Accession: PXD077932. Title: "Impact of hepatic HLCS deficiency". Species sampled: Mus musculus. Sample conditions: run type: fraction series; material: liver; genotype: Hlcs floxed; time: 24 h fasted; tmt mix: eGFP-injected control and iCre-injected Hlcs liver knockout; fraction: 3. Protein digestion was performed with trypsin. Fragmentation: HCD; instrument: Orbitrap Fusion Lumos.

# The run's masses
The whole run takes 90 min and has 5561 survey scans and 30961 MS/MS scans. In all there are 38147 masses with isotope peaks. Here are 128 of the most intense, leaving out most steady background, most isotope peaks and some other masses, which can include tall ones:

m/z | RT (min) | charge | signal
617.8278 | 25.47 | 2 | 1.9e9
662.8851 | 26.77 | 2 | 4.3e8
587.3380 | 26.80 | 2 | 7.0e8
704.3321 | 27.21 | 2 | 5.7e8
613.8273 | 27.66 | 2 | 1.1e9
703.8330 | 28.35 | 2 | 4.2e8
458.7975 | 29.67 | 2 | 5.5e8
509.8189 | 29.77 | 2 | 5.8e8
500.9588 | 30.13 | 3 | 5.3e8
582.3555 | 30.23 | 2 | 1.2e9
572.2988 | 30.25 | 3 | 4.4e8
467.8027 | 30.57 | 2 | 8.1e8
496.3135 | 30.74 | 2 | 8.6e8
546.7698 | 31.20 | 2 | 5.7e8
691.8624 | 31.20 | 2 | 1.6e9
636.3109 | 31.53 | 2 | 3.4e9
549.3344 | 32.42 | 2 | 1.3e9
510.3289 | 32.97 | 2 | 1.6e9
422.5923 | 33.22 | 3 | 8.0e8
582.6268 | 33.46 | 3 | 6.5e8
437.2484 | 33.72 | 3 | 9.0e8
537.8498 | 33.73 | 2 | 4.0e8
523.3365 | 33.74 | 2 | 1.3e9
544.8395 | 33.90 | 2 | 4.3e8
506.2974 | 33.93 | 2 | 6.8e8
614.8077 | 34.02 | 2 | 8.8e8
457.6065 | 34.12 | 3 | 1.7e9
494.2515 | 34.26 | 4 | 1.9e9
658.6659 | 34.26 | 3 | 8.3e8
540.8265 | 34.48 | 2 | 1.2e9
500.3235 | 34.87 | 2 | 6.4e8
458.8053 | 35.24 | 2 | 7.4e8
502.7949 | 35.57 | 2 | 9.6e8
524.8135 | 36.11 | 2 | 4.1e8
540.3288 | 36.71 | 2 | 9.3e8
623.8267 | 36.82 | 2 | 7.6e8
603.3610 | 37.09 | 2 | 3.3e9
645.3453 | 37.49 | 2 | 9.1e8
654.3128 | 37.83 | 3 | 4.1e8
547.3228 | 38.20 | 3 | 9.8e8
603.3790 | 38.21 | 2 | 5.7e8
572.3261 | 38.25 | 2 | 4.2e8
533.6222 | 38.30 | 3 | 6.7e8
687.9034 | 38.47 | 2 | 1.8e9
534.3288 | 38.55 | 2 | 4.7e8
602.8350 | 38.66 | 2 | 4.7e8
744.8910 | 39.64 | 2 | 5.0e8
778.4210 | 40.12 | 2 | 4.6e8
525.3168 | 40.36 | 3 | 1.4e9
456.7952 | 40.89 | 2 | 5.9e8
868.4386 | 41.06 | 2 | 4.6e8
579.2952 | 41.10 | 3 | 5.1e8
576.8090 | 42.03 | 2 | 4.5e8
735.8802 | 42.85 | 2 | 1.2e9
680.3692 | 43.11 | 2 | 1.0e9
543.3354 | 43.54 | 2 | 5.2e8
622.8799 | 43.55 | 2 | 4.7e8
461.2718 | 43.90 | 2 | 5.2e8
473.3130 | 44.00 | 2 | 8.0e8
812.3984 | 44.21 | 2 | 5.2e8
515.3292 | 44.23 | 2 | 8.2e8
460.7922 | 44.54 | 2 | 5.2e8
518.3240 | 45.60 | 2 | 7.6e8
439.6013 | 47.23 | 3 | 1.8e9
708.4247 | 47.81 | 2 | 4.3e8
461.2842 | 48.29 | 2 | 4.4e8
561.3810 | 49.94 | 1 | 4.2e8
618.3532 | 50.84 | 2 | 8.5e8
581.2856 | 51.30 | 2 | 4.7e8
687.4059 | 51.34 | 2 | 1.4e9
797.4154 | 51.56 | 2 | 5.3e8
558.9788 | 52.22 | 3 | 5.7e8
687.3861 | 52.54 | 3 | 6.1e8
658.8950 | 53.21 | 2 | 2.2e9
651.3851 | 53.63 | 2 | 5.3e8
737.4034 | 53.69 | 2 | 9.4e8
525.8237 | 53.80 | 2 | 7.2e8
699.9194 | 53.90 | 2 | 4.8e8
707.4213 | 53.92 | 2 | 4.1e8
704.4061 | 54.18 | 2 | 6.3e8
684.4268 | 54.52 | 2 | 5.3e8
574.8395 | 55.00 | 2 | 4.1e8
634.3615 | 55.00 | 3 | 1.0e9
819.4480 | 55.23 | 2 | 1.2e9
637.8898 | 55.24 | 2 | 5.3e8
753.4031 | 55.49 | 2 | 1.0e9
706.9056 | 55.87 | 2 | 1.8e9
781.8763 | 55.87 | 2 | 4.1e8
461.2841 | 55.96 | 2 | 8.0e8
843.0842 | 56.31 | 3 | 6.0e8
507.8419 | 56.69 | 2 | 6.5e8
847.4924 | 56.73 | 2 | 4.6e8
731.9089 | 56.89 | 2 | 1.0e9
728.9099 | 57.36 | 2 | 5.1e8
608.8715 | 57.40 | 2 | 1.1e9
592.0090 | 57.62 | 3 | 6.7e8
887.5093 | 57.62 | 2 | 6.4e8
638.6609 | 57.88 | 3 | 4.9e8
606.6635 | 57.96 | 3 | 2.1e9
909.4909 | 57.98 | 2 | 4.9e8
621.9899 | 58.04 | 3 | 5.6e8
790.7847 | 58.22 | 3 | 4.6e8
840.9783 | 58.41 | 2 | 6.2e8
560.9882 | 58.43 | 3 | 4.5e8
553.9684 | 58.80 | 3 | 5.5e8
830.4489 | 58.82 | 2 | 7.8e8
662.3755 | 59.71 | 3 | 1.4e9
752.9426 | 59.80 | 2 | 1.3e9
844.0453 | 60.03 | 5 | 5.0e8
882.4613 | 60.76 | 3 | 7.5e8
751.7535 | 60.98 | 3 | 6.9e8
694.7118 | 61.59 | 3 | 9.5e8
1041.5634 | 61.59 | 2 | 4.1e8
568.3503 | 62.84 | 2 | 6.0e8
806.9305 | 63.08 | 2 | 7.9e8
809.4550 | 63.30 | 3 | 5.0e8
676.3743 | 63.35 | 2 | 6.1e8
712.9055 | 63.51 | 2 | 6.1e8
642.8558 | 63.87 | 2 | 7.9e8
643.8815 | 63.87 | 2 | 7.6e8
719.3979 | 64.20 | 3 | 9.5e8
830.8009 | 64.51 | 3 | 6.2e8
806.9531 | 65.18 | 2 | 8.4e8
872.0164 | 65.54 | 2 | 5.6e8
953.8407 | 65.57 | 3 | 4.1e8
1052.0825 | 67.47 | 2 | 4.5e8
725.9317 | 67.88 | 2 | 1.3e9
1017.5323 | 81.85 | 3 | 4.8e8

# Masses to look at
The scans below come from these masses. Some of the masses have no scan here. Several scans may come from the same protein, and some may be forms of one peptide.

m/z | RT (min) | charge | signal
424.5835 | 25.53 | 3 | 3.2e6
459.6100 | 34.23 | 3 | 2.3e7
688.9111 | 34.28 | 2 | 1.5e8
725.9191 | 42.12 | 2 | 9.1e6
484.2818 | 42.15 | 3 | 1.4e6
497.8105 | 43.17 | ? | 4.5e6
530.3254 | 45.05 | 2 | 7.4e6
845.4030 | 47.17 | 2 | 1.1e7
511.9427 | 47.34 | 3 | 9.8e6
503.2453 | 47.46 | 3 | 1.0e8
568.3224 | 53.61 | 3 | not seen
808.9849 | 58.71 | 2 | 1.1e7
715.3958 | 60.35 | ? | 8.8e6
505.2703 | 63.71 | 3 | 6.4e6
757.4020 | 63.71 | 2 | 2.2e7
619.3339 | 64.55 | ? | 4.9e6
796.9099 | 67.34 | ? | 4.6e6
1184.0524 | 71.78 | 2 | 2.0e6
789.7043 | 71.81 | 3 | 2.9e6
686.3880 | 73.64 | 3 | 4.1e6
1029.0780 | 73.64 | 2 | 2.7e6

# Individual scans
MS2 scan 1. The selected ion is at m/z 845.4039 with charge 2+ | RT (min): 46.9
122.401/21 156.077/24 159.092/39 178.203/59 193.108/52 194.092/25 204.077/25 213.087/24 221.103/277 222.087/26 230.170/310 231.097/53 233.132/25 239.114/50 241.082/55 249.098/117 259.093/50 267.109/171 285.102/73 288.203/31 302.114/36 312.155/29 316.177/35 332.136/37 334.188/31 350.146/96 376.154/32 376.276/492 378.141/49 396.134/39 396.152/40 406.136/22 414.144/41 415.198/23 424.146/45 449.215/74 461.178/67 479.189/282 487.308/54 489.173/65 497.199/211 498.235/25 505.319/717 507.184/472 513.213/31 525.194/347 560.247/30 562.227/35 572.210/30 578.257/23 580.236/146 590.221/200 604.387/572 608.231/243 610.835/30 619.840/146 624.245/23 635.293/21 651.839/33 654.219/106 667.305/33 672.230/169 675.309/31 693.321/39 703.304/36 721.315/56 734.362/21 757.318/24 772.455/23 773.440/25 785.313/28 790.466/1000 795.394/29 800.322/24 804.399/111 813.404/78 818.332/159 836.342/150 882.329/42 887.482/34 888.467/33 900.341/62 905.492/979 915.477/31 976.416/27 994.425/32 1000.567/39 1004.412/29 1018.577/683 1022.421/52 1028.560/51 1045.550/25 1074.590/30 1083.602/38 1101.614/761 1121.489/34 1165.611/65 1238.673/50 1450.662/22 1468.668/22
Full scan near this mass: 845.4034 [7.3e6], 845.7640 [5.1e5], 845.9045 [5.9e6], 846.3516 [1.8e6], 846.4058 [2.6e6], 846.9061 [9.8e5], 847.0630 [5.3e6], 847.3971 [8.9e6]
Rank 1: EEEHM[Oxidation]IDWVEK[TMT6plex] - secure, 99%
From: ATP synthase peripheral stalk subunit b, mitochondrial (Atp5pb, Q9CQQ7)
Labelled peaks: imm. W = 159.092, intact tag = 230.170, a(2) = 231.097, internal EH-CO = 239.114, b(2)-H2O = 241.082, internal EH-H2O = 249.098, b(2) = 259.093, internal EH = 267.109, internal HM[Oxidation] = 285.102, internal DW = 302.114, internal M[Oxidation]ID = 376.154, y(1) = 376.276, internal EEH-H2O = 378.141, internal EHM[Oxidation]-H2O = 396.134, internal EEH = 396.152, internal EHM[Oxidation] = 414.144, internal IDW = 415.198, y(2)-H2O = 487.308, a(4) = 497.199, y(2) = 505.319, b(4)-H2O = 507.184, internal HM[Oxidation]ID = 513.213, b(4) = 525.194, y(3) = 604.387, b(5)-CH4SO = 608.231, y(8)-CH4SO++ = 619.840, y(8)++ = 651.839, b(5)-H2O = 654.219, b(5) = 672.230, b(6)-CH4SO = 721.315, a(6) = 757.318, y(4)-H2O = 772.455, y(4)-NH3 = 773.440, b(6) = 785.313, y(4) = 790.466, p-CH4SO++ = 813.404, b(7)-CH4SO = 836.342, b(7)-H2O = 882.329, y(5)-H2O = 887.482, y(5)-NH3 = 888.467, b(7) = 900.341, y(5) = 905.492, y(6)-H2O = 1000.567, y(6) = 1018.577, b(8)-CH4SO = 1022.421, y(7)-CH4SO = 1101.614, b(9)-CH4SO = 1121.489, y(7) = 1165.611, y(8)-CH4SO = 1238.673

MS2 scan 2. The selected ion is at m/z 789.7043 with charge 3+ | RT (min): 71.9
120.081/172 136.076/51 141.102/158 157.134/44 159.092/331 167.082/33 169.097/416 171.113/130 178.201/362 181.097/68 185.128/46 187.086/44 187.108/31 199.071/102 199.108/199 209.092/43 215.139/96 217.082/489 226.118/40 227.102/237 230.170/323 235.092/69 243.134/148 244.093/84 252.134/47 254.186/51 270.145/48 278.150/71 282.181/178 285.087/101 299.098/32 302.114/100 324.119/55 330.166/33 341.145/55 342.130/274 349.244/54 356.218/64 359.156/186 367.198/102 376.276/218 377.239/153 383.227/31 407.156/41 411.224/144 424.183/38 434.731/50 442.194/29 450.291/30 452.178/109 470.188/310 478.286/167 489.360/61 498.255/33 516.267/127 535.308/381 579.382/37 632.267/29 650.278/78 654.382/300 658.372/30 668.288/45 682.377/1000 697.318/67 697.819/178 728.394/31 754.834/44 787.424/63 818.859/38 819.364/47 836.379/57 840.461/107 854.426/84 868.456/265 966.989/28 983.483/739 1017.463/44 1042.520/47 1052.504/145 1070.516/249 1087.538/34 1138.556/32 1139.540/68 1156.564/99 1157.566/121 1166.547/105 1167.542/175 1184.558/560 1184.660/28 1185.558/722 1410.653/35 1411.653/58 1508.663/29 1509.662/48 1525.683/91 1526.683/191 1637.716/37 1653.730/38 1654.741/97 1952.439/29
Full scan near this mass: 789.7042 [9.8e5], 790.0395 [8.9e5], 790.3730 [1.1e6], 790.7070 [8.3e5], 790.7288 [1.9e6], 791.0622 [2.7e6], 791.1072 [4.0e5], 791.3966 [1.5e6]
Rank 1: [TMT6plex]-FTGFWDSNPEDQPTPAIES - secure, 99%
From: Apolipoprotein C-III (Apoc3, P33622)
Labelled peaks: imm. F = 120.081, internal PA-CO = 141.102, internal AI-CO = 157.134, imm. W = 159.092, internal PA = 169.097, internal PT-CO = 171.113, internal PT-H2O = 181.097, internal AI = 185.128, internal PT = 199.108, internal PE-H2O = 209.092, internal IE-CO = 215.139, y(2)-H2O = 217.082, internal QP = 226.118, internal PE = 227.102, intact tag = 230.170, y(2) = 235.092, internal IE = 243.134, internal DQ = 244.093, internal TPA-H2O = 252.134, internal TPA = 270.145, internal PAI = 282.181, internal WD = 302.114, internal PED-H2O = 324.119, y(3)-H2O = 330.166, internal NPE = 341.145, internal PED = 342.130, a(1) = 349.244, internal PTPA = 367.198, b(1) = 377.239, internal TPAI = 383.227, internal PAIE = 411.224, internal DQPT = 442.194, a(2) = 450.291, internal PEDQ = 470.188, b(2) = 478.286, y(5)-H2O = 498.255, y(5) = 516.267, b(3) = 535.308, a(4) = 654.382, internal PEDQPT = 668.288, b(4) = 682.377, a(5) = 840.461, b(5) = 868.456, b(6) = 983.483, a(7) = 1042.520, b(7)-H2O = 1052.504, b(7) = 1070.516, a(8) = 1156.564, a(8) isotope = 1157.566, b(8)-H2O = 1166.547, b(8)-NH3 = 1167.542, b(8) = 1184.558, b(8) isotope = 1185.558, b(10) = 1410.653, b(10) isotope = 1411.653, b(11)-NH3 = 1508.663, b(11)-NH3 isotope = 1509.662, b(11) = 1525.683, b(12) = 1653.730

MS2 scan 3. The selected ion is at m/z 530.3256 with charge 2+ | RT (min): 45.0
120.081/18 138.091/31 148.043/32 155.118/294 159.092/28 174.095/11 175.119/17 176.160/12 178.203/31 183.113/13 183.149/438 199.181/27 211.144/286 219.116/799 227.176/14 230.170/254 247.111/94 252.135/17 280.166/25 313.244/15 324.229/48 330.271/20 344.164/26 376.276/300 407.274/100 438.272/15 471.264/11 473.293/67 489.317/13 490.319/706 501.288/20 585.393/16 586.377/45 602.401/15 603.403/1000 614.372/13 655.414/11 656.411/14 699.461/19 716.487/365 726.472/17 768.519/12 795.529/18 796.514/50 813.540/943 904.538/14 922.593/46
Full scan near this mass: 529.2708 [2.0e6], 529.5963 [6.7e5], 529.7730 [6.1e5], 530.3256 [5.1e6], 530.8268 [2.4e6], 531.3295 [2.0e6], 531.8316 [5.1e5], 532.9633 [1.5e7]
Rank 1: M[Oxidation]VPLLNK[TMT6plex] - secure, 99%
From: Junction plakoglobin (Jup, Q02257)
Labelled peaks: b(2)-CH4SO = 183.113, internal PL-CO = 183.149, internal LL-CO = 199.181, internal PL = 211.144, a(2) = 219.116, internal LL = 227.176, intact tag = 230.170, b(2) = 247.111, b(3)-CH4SO = 280.166, internal PLL = 324.229, b(3) = 344.164, y(1) = 376.276, y(5)++ = 407.274, internal PLLN = 438.272, y(2)-NH3 = 473.293, y(2) = 490.319, y(3)-H2O = 585.393, y(3)-NH3 = 586.377, y(3) = 603.403, y(4)-NH3 = 699.461, y(4) = 716.487, y(5)-NH3 = 796.514, y(5) = 813.540

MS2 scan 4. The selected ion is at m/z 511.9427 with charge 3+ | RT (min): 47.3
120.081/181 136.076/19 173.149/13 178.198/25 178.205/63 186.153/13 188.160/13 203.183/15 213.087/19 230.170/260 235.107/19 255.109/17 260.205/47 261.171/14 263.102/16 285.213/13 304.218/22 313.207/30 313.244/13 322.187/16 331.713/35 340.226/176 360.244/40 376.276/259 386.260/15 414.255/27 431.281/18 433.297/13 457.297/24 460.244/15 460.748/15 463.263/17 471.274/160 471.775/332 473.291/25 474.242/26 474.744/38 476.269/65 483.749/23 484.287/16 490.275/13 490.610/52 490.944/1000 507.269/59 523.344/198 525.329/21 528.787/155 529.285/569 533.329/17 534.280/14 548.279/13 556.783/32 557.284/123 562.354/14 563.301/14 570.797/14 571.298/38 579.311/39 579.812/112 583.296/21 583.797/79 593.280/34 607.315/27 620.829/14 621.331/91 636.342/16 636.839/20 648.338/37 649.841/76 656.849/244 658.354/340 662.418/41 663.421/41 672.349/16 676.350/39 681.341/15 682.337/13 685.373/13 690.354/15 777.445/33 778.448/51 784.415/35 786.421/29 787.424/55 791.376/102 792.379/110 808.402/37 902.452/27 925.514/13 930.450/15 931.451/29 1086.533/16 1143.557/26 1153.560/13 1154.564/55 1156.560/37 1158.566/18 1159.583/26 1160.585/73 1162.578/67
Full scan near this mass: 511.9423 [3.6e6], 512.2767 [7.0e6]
Rank 1: [TMT6plex]-M[Oxidation]TDFDRFK[TMT6plex] - secure, 99%
From: Large ribosomal subunit protein eL14 (Rpl14, Q9CR57)
Labelled peaks: imm. F = 120.081, intact tag = 230.170, y(3)-NH3++ = 331.713, y(3)++ = 340.226, y(1) = 376.276, b(2)-CH4SO = 414.255, b(2)-H2O = 460.244, y(5)++ = 471.274, p-CH4SO+++ = 490.610, y(2) = 523.344, y(6)++ = 528.787, b(3)-CH4SO = 529.285, y(7)-NH3++ = 570.797, y(7)++ = 579.311, b(3) = 593.280, y(3)-NH3 = 662.418, b(4)-CH4SO = 676.350, y(4)-NH3 = 777.445, b(5)-CH4SO = 791.376

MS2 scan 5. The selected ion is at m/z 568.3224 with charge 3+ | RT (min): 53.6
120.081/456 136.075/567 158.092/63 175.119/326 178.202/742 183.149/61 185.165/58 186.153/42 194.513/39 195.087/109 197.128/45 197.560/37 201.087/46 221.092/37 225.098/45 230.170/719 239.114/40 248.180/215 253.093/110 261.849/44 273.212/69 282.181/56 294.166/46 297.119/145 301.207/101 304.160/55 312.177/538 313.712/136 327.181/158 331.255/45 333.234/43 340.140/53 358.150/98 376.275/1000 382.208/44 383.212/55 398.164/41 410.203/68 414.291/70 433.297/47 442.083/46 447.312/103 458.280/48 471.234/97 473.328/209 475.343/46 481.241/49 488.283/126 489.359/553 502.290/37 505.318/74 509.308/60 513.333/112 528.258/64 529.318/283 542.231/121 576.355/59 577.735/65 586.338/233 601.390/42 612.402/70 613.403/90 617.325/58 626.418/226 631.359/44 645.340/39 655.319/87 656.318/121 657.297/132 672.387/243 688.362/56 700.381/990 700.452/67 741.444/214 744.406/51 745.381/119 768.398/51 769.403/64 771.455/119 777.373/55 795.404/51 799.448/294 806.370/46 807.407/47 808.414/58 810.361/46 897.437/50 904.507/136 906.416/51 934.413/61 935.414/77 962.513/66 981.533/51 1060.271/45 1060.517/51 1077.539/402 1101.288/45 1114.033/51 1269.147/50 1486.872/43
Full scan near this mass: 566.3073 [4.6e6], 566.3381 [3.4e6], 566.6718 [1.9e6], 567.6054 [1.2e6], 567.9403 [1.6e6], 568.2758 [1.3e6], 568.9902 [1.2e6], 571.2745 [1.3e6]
Rank 1: [TMT6plex]-ALDGNVYDHLK[TMT6plex] - secure, 99%
From: F-BAR and double SH3 domains protein 2 (Fchsd2, Q3USJ8)
Labelled peaks: imm. Y = 136.075, intact tag = 230.170, a(1) = 273.212, b(1) = 301.207, y(3)++ = 313.712, y(1) = 376.275, b(2) = 414.291, y(2) = 489.359, y(6)++ = 502.290, b(3) = 529.318, b(4) = 586.338, y(3) = 626.418, y(9)++ = 645.340, a(5) = 672.387, b(5) = 700.381, y(4) = 741.444, a(6) = 771.455, b(6) = 799.448, y(5) = 904.507, b(7) = 962.513, b(8)-NH3 = 1060.517, b(8) = 1077.539

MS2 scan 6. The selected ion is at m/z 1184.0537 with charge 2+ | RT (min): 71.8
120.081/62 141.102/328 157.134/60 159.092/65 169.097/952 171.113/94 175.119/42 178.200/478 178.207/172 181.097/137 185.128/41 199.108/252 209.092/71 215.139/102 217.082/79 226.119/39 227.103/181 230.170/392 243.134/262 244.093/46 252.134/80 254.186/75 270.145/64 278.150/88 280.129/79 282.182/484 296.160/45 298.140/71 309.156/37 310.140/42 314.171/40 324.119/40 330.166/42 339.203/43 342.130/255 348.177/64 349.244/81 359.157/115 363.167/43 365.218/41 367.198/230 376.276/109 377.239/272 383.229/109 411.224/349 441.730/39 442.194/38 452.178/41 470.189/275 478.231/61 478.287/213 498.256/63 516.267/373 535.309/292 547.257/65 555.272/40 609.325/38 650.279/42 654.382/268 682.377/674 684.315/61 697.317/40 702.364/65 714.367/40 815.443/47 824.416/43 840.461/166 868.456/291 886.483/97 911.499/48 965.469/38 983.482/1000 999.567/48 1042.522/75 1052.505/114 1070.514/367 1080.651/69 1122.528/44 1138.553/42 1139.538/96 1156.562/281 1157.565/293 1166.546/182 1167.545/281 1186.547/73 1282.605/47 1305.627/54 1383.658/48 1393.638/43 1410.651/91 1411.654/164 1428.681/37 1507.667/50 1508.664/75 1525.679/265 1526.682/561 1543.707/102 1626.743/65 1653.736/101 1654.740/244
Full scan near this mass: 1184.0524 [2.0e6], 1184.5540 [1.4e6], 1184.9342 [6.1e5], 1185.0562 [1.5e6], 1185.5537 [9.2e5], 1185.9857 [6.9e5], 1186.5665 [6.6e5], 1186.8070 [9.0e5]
Same neutral mass as scan 2, in a different charge state and at about the same time. The peaks in common include scan 2's b(4), b(5), b(6), b(7), b(10), b(11), b(12) and y(5).
Rank 1: [TMT6plex]-FTGFWDSNPEDQPTPAIES - secure, 99%
From: Apolipoprotein C-III (Apoc3, P33622)
Labelled peaks: imm. F = 120.081, imm. W = 159.092, y(2)-H2O = 217.082, intact tag = 230.170, internal TPA-H2O = 252.134, internal TPA = 270.145, internal PTP-H2O = 278.150, internal PAI = 282.182, internal PTP = 296.160, internal AIE = 314.171, internal PED-H2O = 324.119, y(3)-H2O = 330.166, internal PED = 342.130, y(3) = 348.177, a(1) = 349.244, internal PTPA = 367.198, b(1) = 377.239, internal TPAI = 383.229, internal PAIE = 411.224, internal DQPT = 442.194, internal PEDQ = 470.189, b(2) = 478.287, y(5)-H2O = 498.256, y(5) = 516.267, b(3) = 535.309, internal PTPAIE = 609.325, a(4) = 654.382, b(4) = 682.377, y(7) = 714.367, y(8)-H2O = 824.416, a(5) = 840.461, b(5) = 868.456, b(6)-H2O = 965.469, b(6) = 983.482, a(7) = 1042.522, b(7)-H2O = 1052.505, b(7) = 1070.514, b(8)-H2O = 1166.546, b(10)-NH3 = 1393.638, b(10) = 1410.651, b(11)-H2O = 1507.667, b(11)-NH3 = 1508.664, b(11) = 1525.679, b(12) = 1653.736

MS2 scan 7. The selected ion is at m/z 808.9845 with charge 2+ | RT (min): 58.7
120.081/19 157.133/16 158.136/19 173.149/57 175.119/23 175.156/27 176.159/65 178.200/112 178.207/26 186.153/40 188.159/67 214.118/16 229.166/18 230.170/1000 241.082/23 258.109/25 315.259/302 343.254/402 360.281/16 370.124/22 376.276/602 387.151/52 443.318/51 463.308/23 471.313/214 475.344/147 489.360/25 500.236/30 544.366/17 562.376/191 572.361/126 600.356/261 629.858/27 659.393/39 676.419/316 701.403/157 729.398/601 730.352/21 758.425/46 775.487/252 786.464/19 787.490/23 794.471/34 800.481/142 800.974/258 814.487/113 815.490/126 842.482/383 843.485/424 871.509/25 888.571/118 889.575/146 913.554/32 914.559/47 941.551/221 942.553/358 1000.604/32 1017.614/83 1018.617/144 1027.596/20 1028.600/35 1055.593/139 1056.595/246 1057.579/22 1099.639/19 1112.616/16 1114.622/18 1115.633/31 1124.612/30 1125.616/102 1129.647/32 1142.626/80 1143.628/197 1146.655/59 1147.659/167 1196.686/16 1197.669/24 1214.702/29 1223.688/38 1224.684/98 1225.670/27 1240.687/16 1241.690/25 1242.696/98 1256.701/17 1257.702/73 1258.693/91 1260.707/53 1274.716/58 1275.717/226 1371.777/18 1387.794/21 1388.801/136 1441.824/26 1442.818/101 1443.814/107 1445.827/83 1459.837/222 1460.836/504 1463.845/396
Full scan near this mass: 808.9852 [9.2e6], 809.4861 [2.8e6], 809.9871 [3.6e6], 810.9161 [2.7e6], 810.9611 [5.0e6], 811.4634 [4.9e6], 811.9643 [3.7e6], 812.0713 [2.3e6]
Rank 1: [TMT6plex]-LQEEIVNSVK[TMT6plex] - secure, 99%
From: Iron-sulfur clusters transporter ABCB7, mitochondrial (Abcb7, Q61102)
Labelled peaks: internal VN = 214.118, intact tag = 230.170, internal QE = 258.109, a(1) = 315.259, b(1) = 343.254, y(1) = 376.276, internal QEE = 387.151, a(2) = 443.318, b(2) = 471.313, y(2) = 475.344, internal QEEI = 500.236, y(3)-H2O = 544.366, y(3) = 562.376, a(3) = 572.361, b(3) = 600.356, y(4)-NH3 = 659.393, y(4) = 676.419, a(4) = 701.403, b(4) = 729.398, y(5) = 775.487, a(5) = 814.487, b(5) = 842.482, y(6) = 888.571, a(6) = 913.554, b(6) = 941.551, y(7) = 1017.614, a(7) = 1027.596, b(7) = 1055.593, b(8)-H2O = 1124.612, b(8) = 1142.626, y(8) = 1146.655, b(9)-H2O = 1223.688, b(9) = 1241.690, y(9)-H2O = 1256.701, y(9) = 1274.716

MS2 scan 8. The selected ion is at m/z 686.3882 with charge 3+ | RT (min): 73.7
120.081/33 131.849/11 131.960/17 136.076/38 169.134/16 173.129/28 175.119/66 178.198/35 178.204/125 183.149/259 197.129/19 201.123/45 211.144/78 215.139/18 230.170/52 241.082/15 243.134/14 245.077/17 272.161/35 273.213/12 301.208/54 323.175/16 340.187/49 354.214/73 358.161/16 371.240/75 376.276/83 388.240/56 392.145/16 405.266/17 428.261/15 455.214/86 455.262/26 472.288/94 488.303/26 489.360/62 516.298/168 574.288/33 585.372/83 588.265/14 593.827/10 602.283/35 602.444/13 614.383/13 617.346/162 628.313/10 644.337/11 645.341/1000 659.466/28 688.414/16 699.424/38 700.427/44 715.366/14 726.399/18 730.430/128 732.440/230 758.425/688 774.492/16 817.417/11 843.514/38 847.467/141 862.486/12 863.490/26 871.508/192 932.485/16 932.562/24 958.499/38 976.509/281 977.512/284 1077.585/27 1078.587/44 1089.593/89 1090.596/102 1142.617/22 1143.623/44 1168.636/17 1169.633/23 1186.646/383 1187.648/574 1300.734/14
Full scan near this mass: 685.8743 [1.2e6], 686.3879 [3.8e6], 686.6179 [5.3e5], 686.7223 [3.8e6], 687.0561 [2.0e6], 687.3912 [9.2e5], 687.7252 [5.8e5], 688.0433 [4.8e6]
Rank 1: [TMT6plex]-ASQELIPIEDFITPVR - secure, 99%
From: Large ribosomal subunit protein mL40 (Mrpl40, Q9Z2Q5)
Labelled peaks: imm. F = 120.081, internal PV-CO = 169.134, y(1) = 175.119, internal IP-CO = 183.149, internal PV = 197.129, internal IP = 211.144, internal IT = 215.139, intact tag = 230.170, internal EL = 243.134, internal ED = 245.077, a(1) = 273.213, b(1) = 301.208, internal PIE = 340.187, y(3)-NH3 = 354.214, internal IED = 358.161, y(3) = 371.240, b(2) = 388.240, internal EDF = 392.145, internal PIED = 455.214, y(4)-NH3 = 455.262, y(4) = 472.288, a(3) = 488.303, b(3) = 516.298, y(5) = 585.372, y(10)++ = 593.827, internal PIEDF = 602.283, a(4) = 617.346, b(4)-NH3 = 628.313, b(4) = 645.341, internal PIEDFI = 715.366, a(5) = 730.430, y(6) = 732.440, b(5) = 758.425, a(6) = 843.514, y(7) = 847.467, b(6) = 871.508, y(8)-H2O = 958.499, y(8) = 976.509, y(8) isotope = 977.512, y(9) = 1089.593, y(9) isotope = 1090.596, y(10)-H2O = 1168.636, y(10)-H2O isotope = 1169.633, y(10) = 1186.646

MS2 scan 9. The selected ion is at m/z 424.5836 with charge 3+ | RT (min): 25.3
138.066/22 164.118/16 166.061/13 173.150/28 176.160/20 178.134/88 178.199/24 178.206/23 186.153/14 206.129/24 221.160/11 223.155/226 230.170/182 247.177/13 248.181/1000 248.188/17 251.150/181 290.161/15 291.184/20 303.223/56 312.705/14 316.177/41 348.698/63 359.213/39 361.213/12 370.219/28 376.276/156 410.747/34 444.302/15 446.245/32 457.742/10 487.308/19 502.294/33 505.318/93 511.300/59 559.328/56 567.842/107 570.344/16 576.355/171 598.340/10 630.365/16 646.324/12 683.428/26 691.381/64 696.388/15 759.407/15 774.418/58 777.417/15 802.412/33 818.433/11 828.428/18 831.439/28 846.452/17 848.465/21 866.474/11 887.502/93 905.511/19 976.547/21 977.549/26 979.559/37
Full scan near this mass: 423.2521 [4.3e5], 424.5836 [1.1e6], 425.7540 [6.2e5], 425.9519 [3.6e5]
Rank 1: [TMT6plex]-ELHSAEK[TMT6plex] - probable, 95%
From: Dystrobrevin (Dtnb, G3UYM7)
Labelled peaks: intact tag = 230.170, b(4)++ = 348.698, b(1) = 359.213, y(1) = 376.276, a(2) = 444.302, y(2)-H2O = 487.308, y(2) = 505.318, y(3)-NH3 = 559.328, y(3) = 576.355, b(4) = 696.388

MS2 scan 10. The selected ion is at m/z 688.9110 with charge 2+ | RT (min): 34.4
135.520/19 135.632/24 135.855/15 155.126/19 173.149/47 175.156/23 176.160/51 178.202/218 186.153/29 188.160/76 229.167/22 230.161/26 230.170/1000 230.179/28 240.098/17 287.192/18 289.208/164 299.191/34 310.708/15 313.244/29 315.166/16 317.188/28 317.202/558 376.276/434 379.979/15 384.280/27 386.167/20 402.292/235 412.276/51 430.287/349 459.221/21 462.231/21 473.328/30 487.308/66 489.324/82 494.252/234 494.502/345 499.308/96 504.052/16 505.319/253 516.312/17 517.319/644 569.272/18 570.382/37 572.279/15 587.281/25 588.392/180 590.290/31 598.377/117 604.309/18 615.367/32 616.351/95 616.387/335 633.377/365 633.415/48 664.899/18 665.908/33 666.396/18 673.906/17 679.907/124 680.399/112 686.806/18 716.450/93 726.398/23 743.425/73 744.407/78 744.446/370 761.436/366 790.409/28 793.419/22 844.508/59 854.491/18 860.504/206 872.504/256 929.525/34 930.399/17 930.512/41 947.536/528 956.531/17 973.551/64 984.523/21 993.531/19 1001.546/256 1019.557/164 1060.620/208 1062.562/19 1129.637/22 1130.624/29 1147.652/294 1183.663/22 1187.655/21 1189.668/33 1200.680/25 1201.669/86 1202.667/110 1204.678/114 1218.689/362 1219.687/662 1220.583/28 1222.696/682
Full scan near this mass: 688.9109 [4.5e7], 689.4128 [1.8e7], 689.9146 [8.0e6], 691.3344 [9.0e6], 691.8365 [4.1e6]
Rank 1: [TMT6plex]-SISVQQEK[TMT6plex] - secure, 99%
From: ATP synthase peripheral stalk subunit b, mitochondrial (Atp5pb, Q9CQQ7)
Labelled peaks: intact tag = 230.170, a(1) = 289.208, internal SVQ = 315.166, b(1) = 317.202, y(1) = 376.276, internal QQE = 386.167, a(2) = 402.292, b(2)-H2O = 412.276, b(2) = 430.287, y(2)-H2O = 487.308, a(3) = 489.324, b(3)-H2O = 499.308, y(2) = 505.319, b(3) = 517.319, a(4) = 588.392, b(4)-H2O = 598.377, y(3)-H2O = 615.367, y(3)-NH3 = 616.351, b(4) = 616.387, y(3) = 633.377, p-H2O++ = 679.907, p-NH3++ = 680.399, a(5) = 716.450, y(4)-H2O = 743.425, y(4)-NH3 = 744.407, b(5) = 744.446, y(4) = 761.436, a(6) = 844.508, b(6)-H2O = 854.491, y(5) = 860.504, b(6) = 872.504, y(6)-H2O = 929.525, y(6)-NH3 = 930.512, y(6) = 947.536, a(7) = 973.551, b(7)-NH3 = 984.523, b(7) = 1001.546, y(7) = 1060.620

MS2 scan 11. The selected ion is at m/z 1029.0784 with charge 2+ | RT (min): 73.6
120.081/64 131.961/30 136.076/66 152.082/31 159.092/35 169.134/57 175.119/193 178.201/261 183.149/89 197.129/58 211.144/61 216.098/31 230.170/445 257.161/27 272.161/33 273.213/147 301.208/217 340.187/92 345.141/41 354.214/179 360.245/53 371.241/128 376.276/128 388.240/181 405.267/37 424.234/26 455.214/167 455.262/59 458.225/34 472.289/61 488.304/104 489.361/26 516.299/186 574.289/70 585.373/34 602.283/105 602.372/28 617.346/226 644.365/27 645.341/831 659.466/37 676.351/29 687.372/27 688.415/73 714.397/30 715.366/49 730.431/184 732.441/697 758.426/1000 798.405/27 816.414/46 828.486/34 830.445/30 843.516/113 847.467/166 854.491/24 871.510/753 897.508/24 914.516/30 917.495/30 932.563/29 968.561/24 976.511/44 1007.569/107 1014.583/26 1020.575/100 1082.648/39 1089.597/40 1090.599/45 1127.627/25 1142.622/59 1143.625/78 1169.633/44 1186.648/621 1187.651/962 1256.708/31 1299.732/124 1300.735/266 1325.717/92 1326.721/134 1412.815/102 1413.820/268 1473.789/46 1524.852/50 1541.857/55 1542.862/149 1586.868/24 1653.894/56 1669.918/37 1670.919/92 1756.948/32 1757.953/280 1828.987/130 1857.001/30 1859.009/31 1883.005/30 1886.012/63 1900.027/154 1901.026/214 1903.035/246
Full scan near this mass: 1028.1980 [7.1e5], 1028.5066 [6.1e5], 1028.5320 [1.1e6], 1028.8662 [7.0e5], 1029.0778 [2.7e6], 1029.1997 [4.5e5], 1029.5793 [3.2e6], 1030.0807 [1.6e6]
The same neutral mass as scan 8, in a different charge state and at about the same time. Shared peaks include scan 8's y(3), y(4), y(5), y(6), y(7), y(8), y(9) and y(10).
Rank 1: [TMT6plex]-ASQELIPIEDFITPVR - secure, 99%
From: Large ribosomal subunit protein mL40 (Mrpl40, Q9Z2Q5)
Labelled peaks: imm. F = 120.081, internal PV-CO = 169.134, y(1) = 175.119, internal IP-CO = 183.149, internal PV = 197.129, internal IP = 211.144, internal SQ = 216.098, intact tag = 230.170, y(2)-NH3 = 257.161, a(1) = 273.213, b(1) = 301.208, internal PIE = 340.187, internal SQE = 345.141, y(3)-NH3 = 354.214, a(2) = 360.245, y(3) = 371.241, b(2) = 388.240, internal PIED = 455.214, y(4)-NH3 = 455.262, internal SQEL = 458.225, y(4) = 472.289, a(3) = 488.304, b(3) = 516.299, y(5) = 585.373, internal PIEDF = 602.283, a(4) = 617.346, b(4) = 645.341, internal PIEDFI = 715.366, a(5) = 730.431, y(6) = 732.441, b(5) = 758.426, y(7)-NH3 = 830.445, a(6) = 843.516, y(7) = 847.467, b(6)-NH3 = 854.491, b(6) = 871.510, b(7) = 968.561, y(8) = 976.511, p-NH3++ = 1020.575, y(9) = 1089.597, y(9) isotope = 1090.599, y(10) = 1186.648, y(11) = 1299.732, b(10) = 1325.717, b(10) isotope = 1326.721, y(12) = 1412.815, y(13) = 1541.857, y(14) = 1669.918, y(15) = 1756.948

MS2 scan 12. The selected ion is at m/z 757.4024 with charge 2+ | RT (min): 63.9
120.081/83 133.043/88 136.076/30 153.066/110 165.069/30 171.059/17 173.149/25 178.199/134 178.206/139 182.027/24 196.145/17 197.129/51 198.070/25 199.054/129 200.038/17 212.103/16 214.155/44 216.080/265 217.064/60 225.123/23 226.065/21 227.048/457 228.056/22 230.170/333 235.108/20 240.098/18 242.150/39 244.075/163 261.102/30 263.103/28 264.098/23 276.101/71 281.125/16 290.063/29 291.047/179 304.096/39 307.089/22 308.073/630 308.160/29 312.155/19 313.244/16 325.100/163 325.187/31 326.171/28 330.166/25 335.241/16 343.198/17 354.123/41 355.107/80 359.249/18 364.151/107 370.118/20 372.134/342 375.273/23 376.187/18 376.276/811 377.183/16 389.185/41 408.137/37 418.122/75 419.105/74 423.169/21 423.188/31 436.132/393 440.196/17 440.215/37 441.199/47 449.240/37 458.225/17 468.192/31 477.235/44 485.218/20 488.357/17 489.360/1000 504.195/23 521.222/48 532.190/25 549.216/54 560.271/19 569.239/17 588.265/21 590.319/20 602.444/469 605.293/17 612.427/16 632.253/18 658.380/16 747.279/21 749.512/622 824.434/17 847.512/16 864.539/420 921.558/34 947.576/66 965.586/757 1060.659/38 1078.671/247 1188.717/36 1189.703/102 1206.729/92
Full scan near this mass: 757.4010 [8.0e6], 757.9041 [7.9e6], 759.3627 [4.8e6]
Rank 1: C[Carbamidomethyl]M[Oxidation]QLTDFILK[TMT6plex] - secure, 99%
From: Large ribosomal subunit protein eL14 (Rpl14, Q9CR57)
Labelled peaks: imm. F = 120.081, a(1) = 133.043, internal QL-CO = 214.155, intact tag = 230.170, internal DF-CO = 235.108, internal QL = 242.150, b(2)-CH4SO = 244.075, internal DF = 263.103, internal M[Oxidation]Q = 276.101, b(2)-H2O = 290.063, b(2) = 308.073, internal LTD-H2O = 312.155, internal QLT-H2O = 325.187, internal LTD = 330.166, internal QLT = 343.198, y(1)-NH3 = 359.249, internal TDF = 364.151, b(3)-CH4SO = 372.134, internal DFI = 376.187, y(1) = 376.276, internal M[Oxidation]QL = 389.185, a(3) = 408.137, b(3)-H2O = 418.122, b(3)-NH3 = 419.105, b(3) = 436.132, internal QLTD = 458.225, internal LTDF = 477.235, b(4)-CH4SO = 485.218, y(2) = 489.360, a(4) = 521.222, b(4)-NH3 = 532.190, b(4) = 549.216, y(3) = 602.444, b(5)-H2O = 632.253, b(6)-H2O = 747.279, y(4) = 749.512, y(5)-NH3 = 847.512, y(5) = 864.539, y(6)-H2O = 947.576, y(6) = 965.586, y(7)-H2O = 1060.659, y(7) = 1078.671, y(8)-H2O = 1188.717, y(8)-NH3 = 1189.703, y(8) = 1206.729

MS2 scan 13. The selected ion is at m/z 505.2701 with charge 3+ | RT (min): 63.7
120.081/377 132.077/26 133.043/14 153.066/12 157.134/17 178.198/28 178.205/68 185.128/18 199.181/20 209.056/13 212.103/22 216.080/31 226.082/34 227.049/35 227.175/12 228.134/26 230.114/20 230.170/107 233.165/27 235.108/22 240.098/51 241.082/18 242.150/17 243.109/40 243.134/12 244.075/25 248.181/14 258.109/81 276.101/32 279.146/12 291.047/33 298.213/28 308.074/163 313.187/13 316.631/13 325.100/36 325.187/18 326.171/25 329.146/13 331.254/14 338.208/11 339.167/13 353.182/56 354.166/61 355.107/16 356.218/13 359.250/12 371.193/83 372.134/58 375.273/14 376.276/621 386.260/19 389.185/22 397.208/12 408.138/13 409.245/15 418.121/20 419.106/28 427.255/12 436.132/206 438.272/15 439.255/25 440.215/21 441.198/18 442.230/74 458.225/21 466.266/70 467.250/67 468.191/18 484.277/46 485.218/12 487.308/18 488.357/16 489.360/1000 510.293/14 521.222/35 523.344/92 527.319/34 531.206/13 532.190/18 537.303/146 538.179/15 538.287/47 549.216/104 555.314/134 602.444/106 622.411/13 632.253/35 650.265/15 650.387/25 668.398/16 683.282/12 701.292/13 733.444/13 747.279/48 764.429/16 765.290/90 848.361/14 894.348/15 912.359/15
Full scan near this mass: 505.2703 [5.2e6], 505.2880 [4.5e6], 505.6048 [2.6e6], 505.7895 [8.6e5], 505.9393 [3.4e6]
The same neutral mass as scan 12, at another charge and at about the same time. Shared peaks include scan 12's b(2), b(3), b(4), y(1), y(2) and y(3).
Rank 1: C[Carbamidomethyl]M[Oxidation]QLTDFILK[TMT6plex] - secure, 99%
From: Large ribosomal subunit protein eL14 (Rpl14, Q9CR57)
Labelled peaks: imm. F = 120.081, a(1) = 133.043, internal IL-CO = 199.181, internal IL = 227.175, intact tag = 230.170, internal QL = 242.150, b(2)-CH4SO = 244.075, internal M[Oxidation]Q = 276.101, b(2) = 308.074, y(1)-NH3 = 359.250, b(3)-CH4SO = 372.134, y(1) = 376.276, internal M[Oxidation]QL = 389.185, a(3) = 408.138, b(3)-H2O = 418.121, b(3)-NH3 = 419.106, b(3) = 436.132, internal QLTD = 458.225, b(4)-CH4SO = 485.218, y(2) = 489.360, a(4) = 521.222, b(4)-H2O = 531.206, b(4)-NH3 = 532.190, b(4) = 549.216, y(3) = 602.444, b(5)-H2O = 632.253, b(5) = 650.265, b(6)-CH4SO = 701.292, b(6)-H2O = 747.279, b(6) = 765.290, b(7)-CH4SO = 848.361, b(7)-H2O = 894.348, b(7) = 912.359

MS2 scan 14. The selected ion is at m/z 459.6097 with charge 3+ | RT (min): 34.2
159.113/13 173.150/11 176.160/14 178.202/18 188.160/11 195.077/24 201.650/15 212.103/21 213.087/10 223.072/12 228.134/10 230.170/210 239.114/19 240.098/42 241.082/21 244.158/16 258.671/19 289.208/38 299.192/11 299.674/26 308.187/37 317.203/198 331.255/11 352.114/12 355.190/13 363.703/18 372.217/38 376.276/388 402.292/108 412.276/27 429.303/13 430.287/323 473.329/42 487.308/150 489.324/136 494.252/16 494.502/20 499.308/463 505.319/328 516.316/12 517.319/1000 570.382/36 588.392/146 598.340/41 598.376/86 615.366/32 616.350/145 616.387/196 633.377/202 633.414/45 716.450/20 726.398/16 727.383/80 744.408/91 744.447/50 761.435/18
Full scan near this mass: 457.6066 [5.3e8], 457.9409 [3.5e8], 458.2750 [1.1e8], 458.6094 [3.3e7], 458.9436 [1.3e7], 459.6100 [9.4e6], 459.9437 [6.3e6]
Same neutral mass as scan 10, at another charge and at about the same time. Shared peaks include that scan's b(2), b(3), b(4), b(5), y(1), y(2), y(3) and y(4).
Rank 1: [TMT6plex]-SISVQQEK[TMT6plex] - secure, 99%
From: ATP synthase peripheral stalk subunit b, mitochondrial (Atp5pb, Q9CQQ7)
Labelled peaks: internal VQ = 228.134, intact tag = 230.170, y(2)-H2O++ = 244.158, a(1) = 289.208, y(3)-H2O++ = 308.187, b(1) = 317.203, y(4)-H2O++ = 372.217, y(1) = 376.276, a(2) = 402.292, b(2)-H2O = 412.276, b(2) = 430.287, y(2)-H2O = 487.308, a(3) = 489.324, b(3)-H2O = 499.308, y(2) = 505.319, b(3) = 517.319, a(4) = 588.392, b(4)-H2O = 598.376, y(3)-H2O = 615.366, y(3)-NH3 = 616.350, b(4) = 616.387, y(3) = 633.377, a(5) = 716.450, y(4)-NH3 = 744.408, b(5) = 744.447, y(4) = 761.435

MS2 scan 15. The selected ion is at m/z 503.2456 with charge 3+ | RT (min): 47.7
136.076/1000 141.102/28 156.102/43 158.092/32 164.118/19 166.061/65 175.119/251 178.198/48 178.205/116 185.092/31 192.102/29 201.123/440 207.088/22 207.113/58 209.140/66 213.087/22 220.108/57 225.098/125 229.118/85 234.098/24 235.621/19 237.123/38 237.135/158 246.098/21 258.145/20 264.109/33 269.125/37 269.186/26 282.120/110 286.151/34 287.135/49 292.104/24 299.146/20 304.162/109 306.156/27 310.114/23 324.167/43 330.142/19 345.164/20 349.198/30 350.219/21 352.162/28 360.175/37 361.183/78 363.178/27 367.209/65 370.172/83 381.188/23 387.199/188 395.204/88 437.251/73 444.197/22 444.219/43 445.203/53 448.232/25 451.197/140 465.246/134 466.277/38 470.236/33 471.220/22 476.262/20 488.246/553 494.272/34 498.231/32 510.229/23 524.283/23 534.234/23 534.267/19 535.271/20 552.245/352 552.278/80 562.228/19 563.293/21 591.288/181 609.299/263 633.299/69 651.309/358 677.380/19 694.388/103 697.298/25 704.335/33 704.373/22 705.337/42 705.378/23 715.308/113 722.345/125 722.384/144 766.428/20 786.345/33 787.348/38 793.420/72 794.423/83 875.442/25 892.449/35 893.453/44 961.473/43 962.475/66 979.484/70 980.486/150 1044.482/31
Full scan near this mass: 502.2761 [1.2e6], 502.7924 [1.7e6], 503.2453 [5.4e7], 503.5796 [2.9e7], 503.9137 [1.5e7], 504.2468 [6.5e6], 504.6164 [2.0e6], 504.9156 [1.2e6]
Rank 1: unassigned

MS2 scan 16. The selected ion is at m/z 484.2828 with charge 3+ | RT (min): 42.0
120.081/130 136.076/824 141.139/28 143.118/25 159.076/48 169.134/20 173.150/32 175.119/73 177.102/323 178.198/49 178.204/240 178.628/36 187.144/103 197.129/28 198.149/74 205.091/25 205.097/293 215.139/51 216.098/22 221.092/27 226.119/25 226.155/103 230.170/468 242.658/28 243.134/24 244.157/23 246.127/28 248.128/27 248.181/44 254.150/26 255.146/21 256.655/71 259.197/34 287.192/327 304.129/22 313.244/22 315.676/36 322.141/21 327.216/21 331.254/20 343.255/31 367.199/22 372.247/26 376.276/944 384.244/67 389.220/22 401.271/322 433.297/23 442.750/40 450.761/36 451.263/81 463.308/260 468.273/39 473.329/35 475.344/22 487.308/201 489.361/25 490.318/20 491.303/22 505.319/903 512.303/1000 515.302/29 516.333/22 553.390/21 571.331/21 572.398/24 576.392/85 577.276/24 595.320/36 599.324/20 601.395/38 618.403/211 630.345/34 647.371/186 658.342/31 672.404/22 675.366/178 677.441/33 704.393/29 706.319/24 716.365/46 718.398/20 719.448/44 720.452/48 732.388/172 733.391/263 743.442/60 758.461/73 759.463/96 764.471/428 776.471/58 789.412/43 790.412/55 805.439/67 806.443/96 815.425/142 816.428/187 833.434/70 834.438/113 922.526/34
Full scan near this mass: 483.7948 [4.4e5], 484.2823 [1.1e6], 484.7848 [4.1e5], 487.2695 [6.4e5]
Rank 1: [TMT6plex]-GPQYGTLEK[TMT6plex] - secure, 99%
From: Protein kinase C and casein kinase II substrate protein 3 (Pacsin3, Q99JB8)
Labelled peaks: imm. Y = 136.076, internal GT = 159.076, internal TL-CO = 187.144, internal TL-H2O = 197.129, internal TL = 215.139, internal YG = 221.092, internal PQ = 226.119, intact tag = 230.170, internal LE = 243.134, y(2)-H2O++ = 244.157, a(1) = 259.197, b(1) = 287.192, internal YGT-H2O = 304.129, internal YGT = 322.141, y(1) = 376.276, b(2) = 384.244, y(2)-H2O = 487.308, y(2) = 505.319, b(3) = 512.303, y(3) = 618.403, a(4) = 647.371, b(4)-NH3 = 658.342, b(4) = 675.366, a(5) = 704.393, y(4) = 719.448, b(5) = 732.388, y(5)-H2O = 758.461, y(5) = 776.471, a(6) = 805.439, b(6)-H2O = 815.425, b(6) = 833.434

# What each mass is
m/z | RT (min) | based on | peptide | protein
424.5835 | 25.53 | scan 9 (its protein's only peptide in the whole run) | [TMT6plex]-ELHSAEK[TMT6plex] | Dtnb (rests on one peptide)
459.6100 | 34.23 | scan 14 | [TMT6plex]-SISVQQEK[TMT6plex] | Atp5pb
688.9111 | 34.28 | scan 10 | [TMT6plex]-SISVQQEK[TMT6plex] | Atp5pb
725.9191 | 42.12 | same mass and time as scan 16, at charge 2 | [TMT6plex]-GPQYGTLEK[TMT6plex] | Pacsin3
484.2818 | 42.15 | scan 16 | [TMT6plex]-GPQYGTLEK[TMT6plex] | Pacsin3
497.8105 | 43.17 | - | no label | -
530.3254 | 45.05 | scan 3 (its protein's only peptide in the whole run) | M[Oxidation]VPLLNK[TMT6plex] | Jup (rests on one peptide)
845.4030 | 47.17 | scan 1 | EEEHM[Oxidation]IDWVEK[TMT6plex] | Atp5pb
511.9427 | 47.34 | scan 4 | [TMT6plex]-M[Oxidation]TDFDRFK[TMT6plex] | Rpl14
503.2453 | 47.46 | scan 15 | no label | -
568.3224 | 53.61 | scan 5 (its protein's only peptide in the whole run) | [TMT6plex]-ALDGNVYDHLK[TMT6plex] | Fchsd2 (rests on one peptide)
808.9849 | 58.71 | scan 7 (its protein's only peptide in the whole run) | [TMT6plex]-LQEEIVNSVK[TMT6plex] | Abcb7 (rests on one peptide)
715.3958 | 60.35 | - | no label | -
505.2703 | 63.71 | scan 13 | C[Carbamidomethyl]M[Oxidation]QLTDFILK[TMT6plex] | Rpl14
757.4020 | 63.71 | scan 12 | C[Carbamidomethyl]M[Oxidation]QLTDFILK[TMT6plex] | Rpl14
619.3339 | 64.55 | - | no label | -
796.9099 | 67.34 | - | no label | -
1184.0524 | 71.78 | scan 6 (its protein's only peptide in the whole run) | [TMT6plex]-FTGFWDSNPEDQPTPAIES | Apoc3 (rests on one peptide)
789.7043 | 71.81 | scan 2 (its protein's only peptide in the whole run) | [TMT6plex]-FTGFWDSNPEDQPTPAIES | Apoc3 (rests on one peptide)
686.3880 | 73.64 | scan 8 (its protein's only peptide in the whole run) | [TMT6plex]-ASQELIPIEDFITPVR | Mrpl40 (rests on one peptide)
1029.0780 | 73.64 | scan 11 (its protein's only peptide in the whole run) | [TMT6plex]-ASQELIPIEDFITPVR | Mrpl40 (rests on one peptide)

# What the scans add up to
- Scans 1, 10 and 14: 2 peptides of ATP synthase peripheral stalk subunit b, mitochondrial (Atp5pb, Q9CQQ7). These scans cover residues 211-221 and 226-233 of its 256 residues.
- Scans 4, 12 and 13: 2 peptides of Large ribosomal subunit protein eL14 (Rpl14, Q9CR57). These scans cover residues 54-63 and 104-111 of its 217 residues.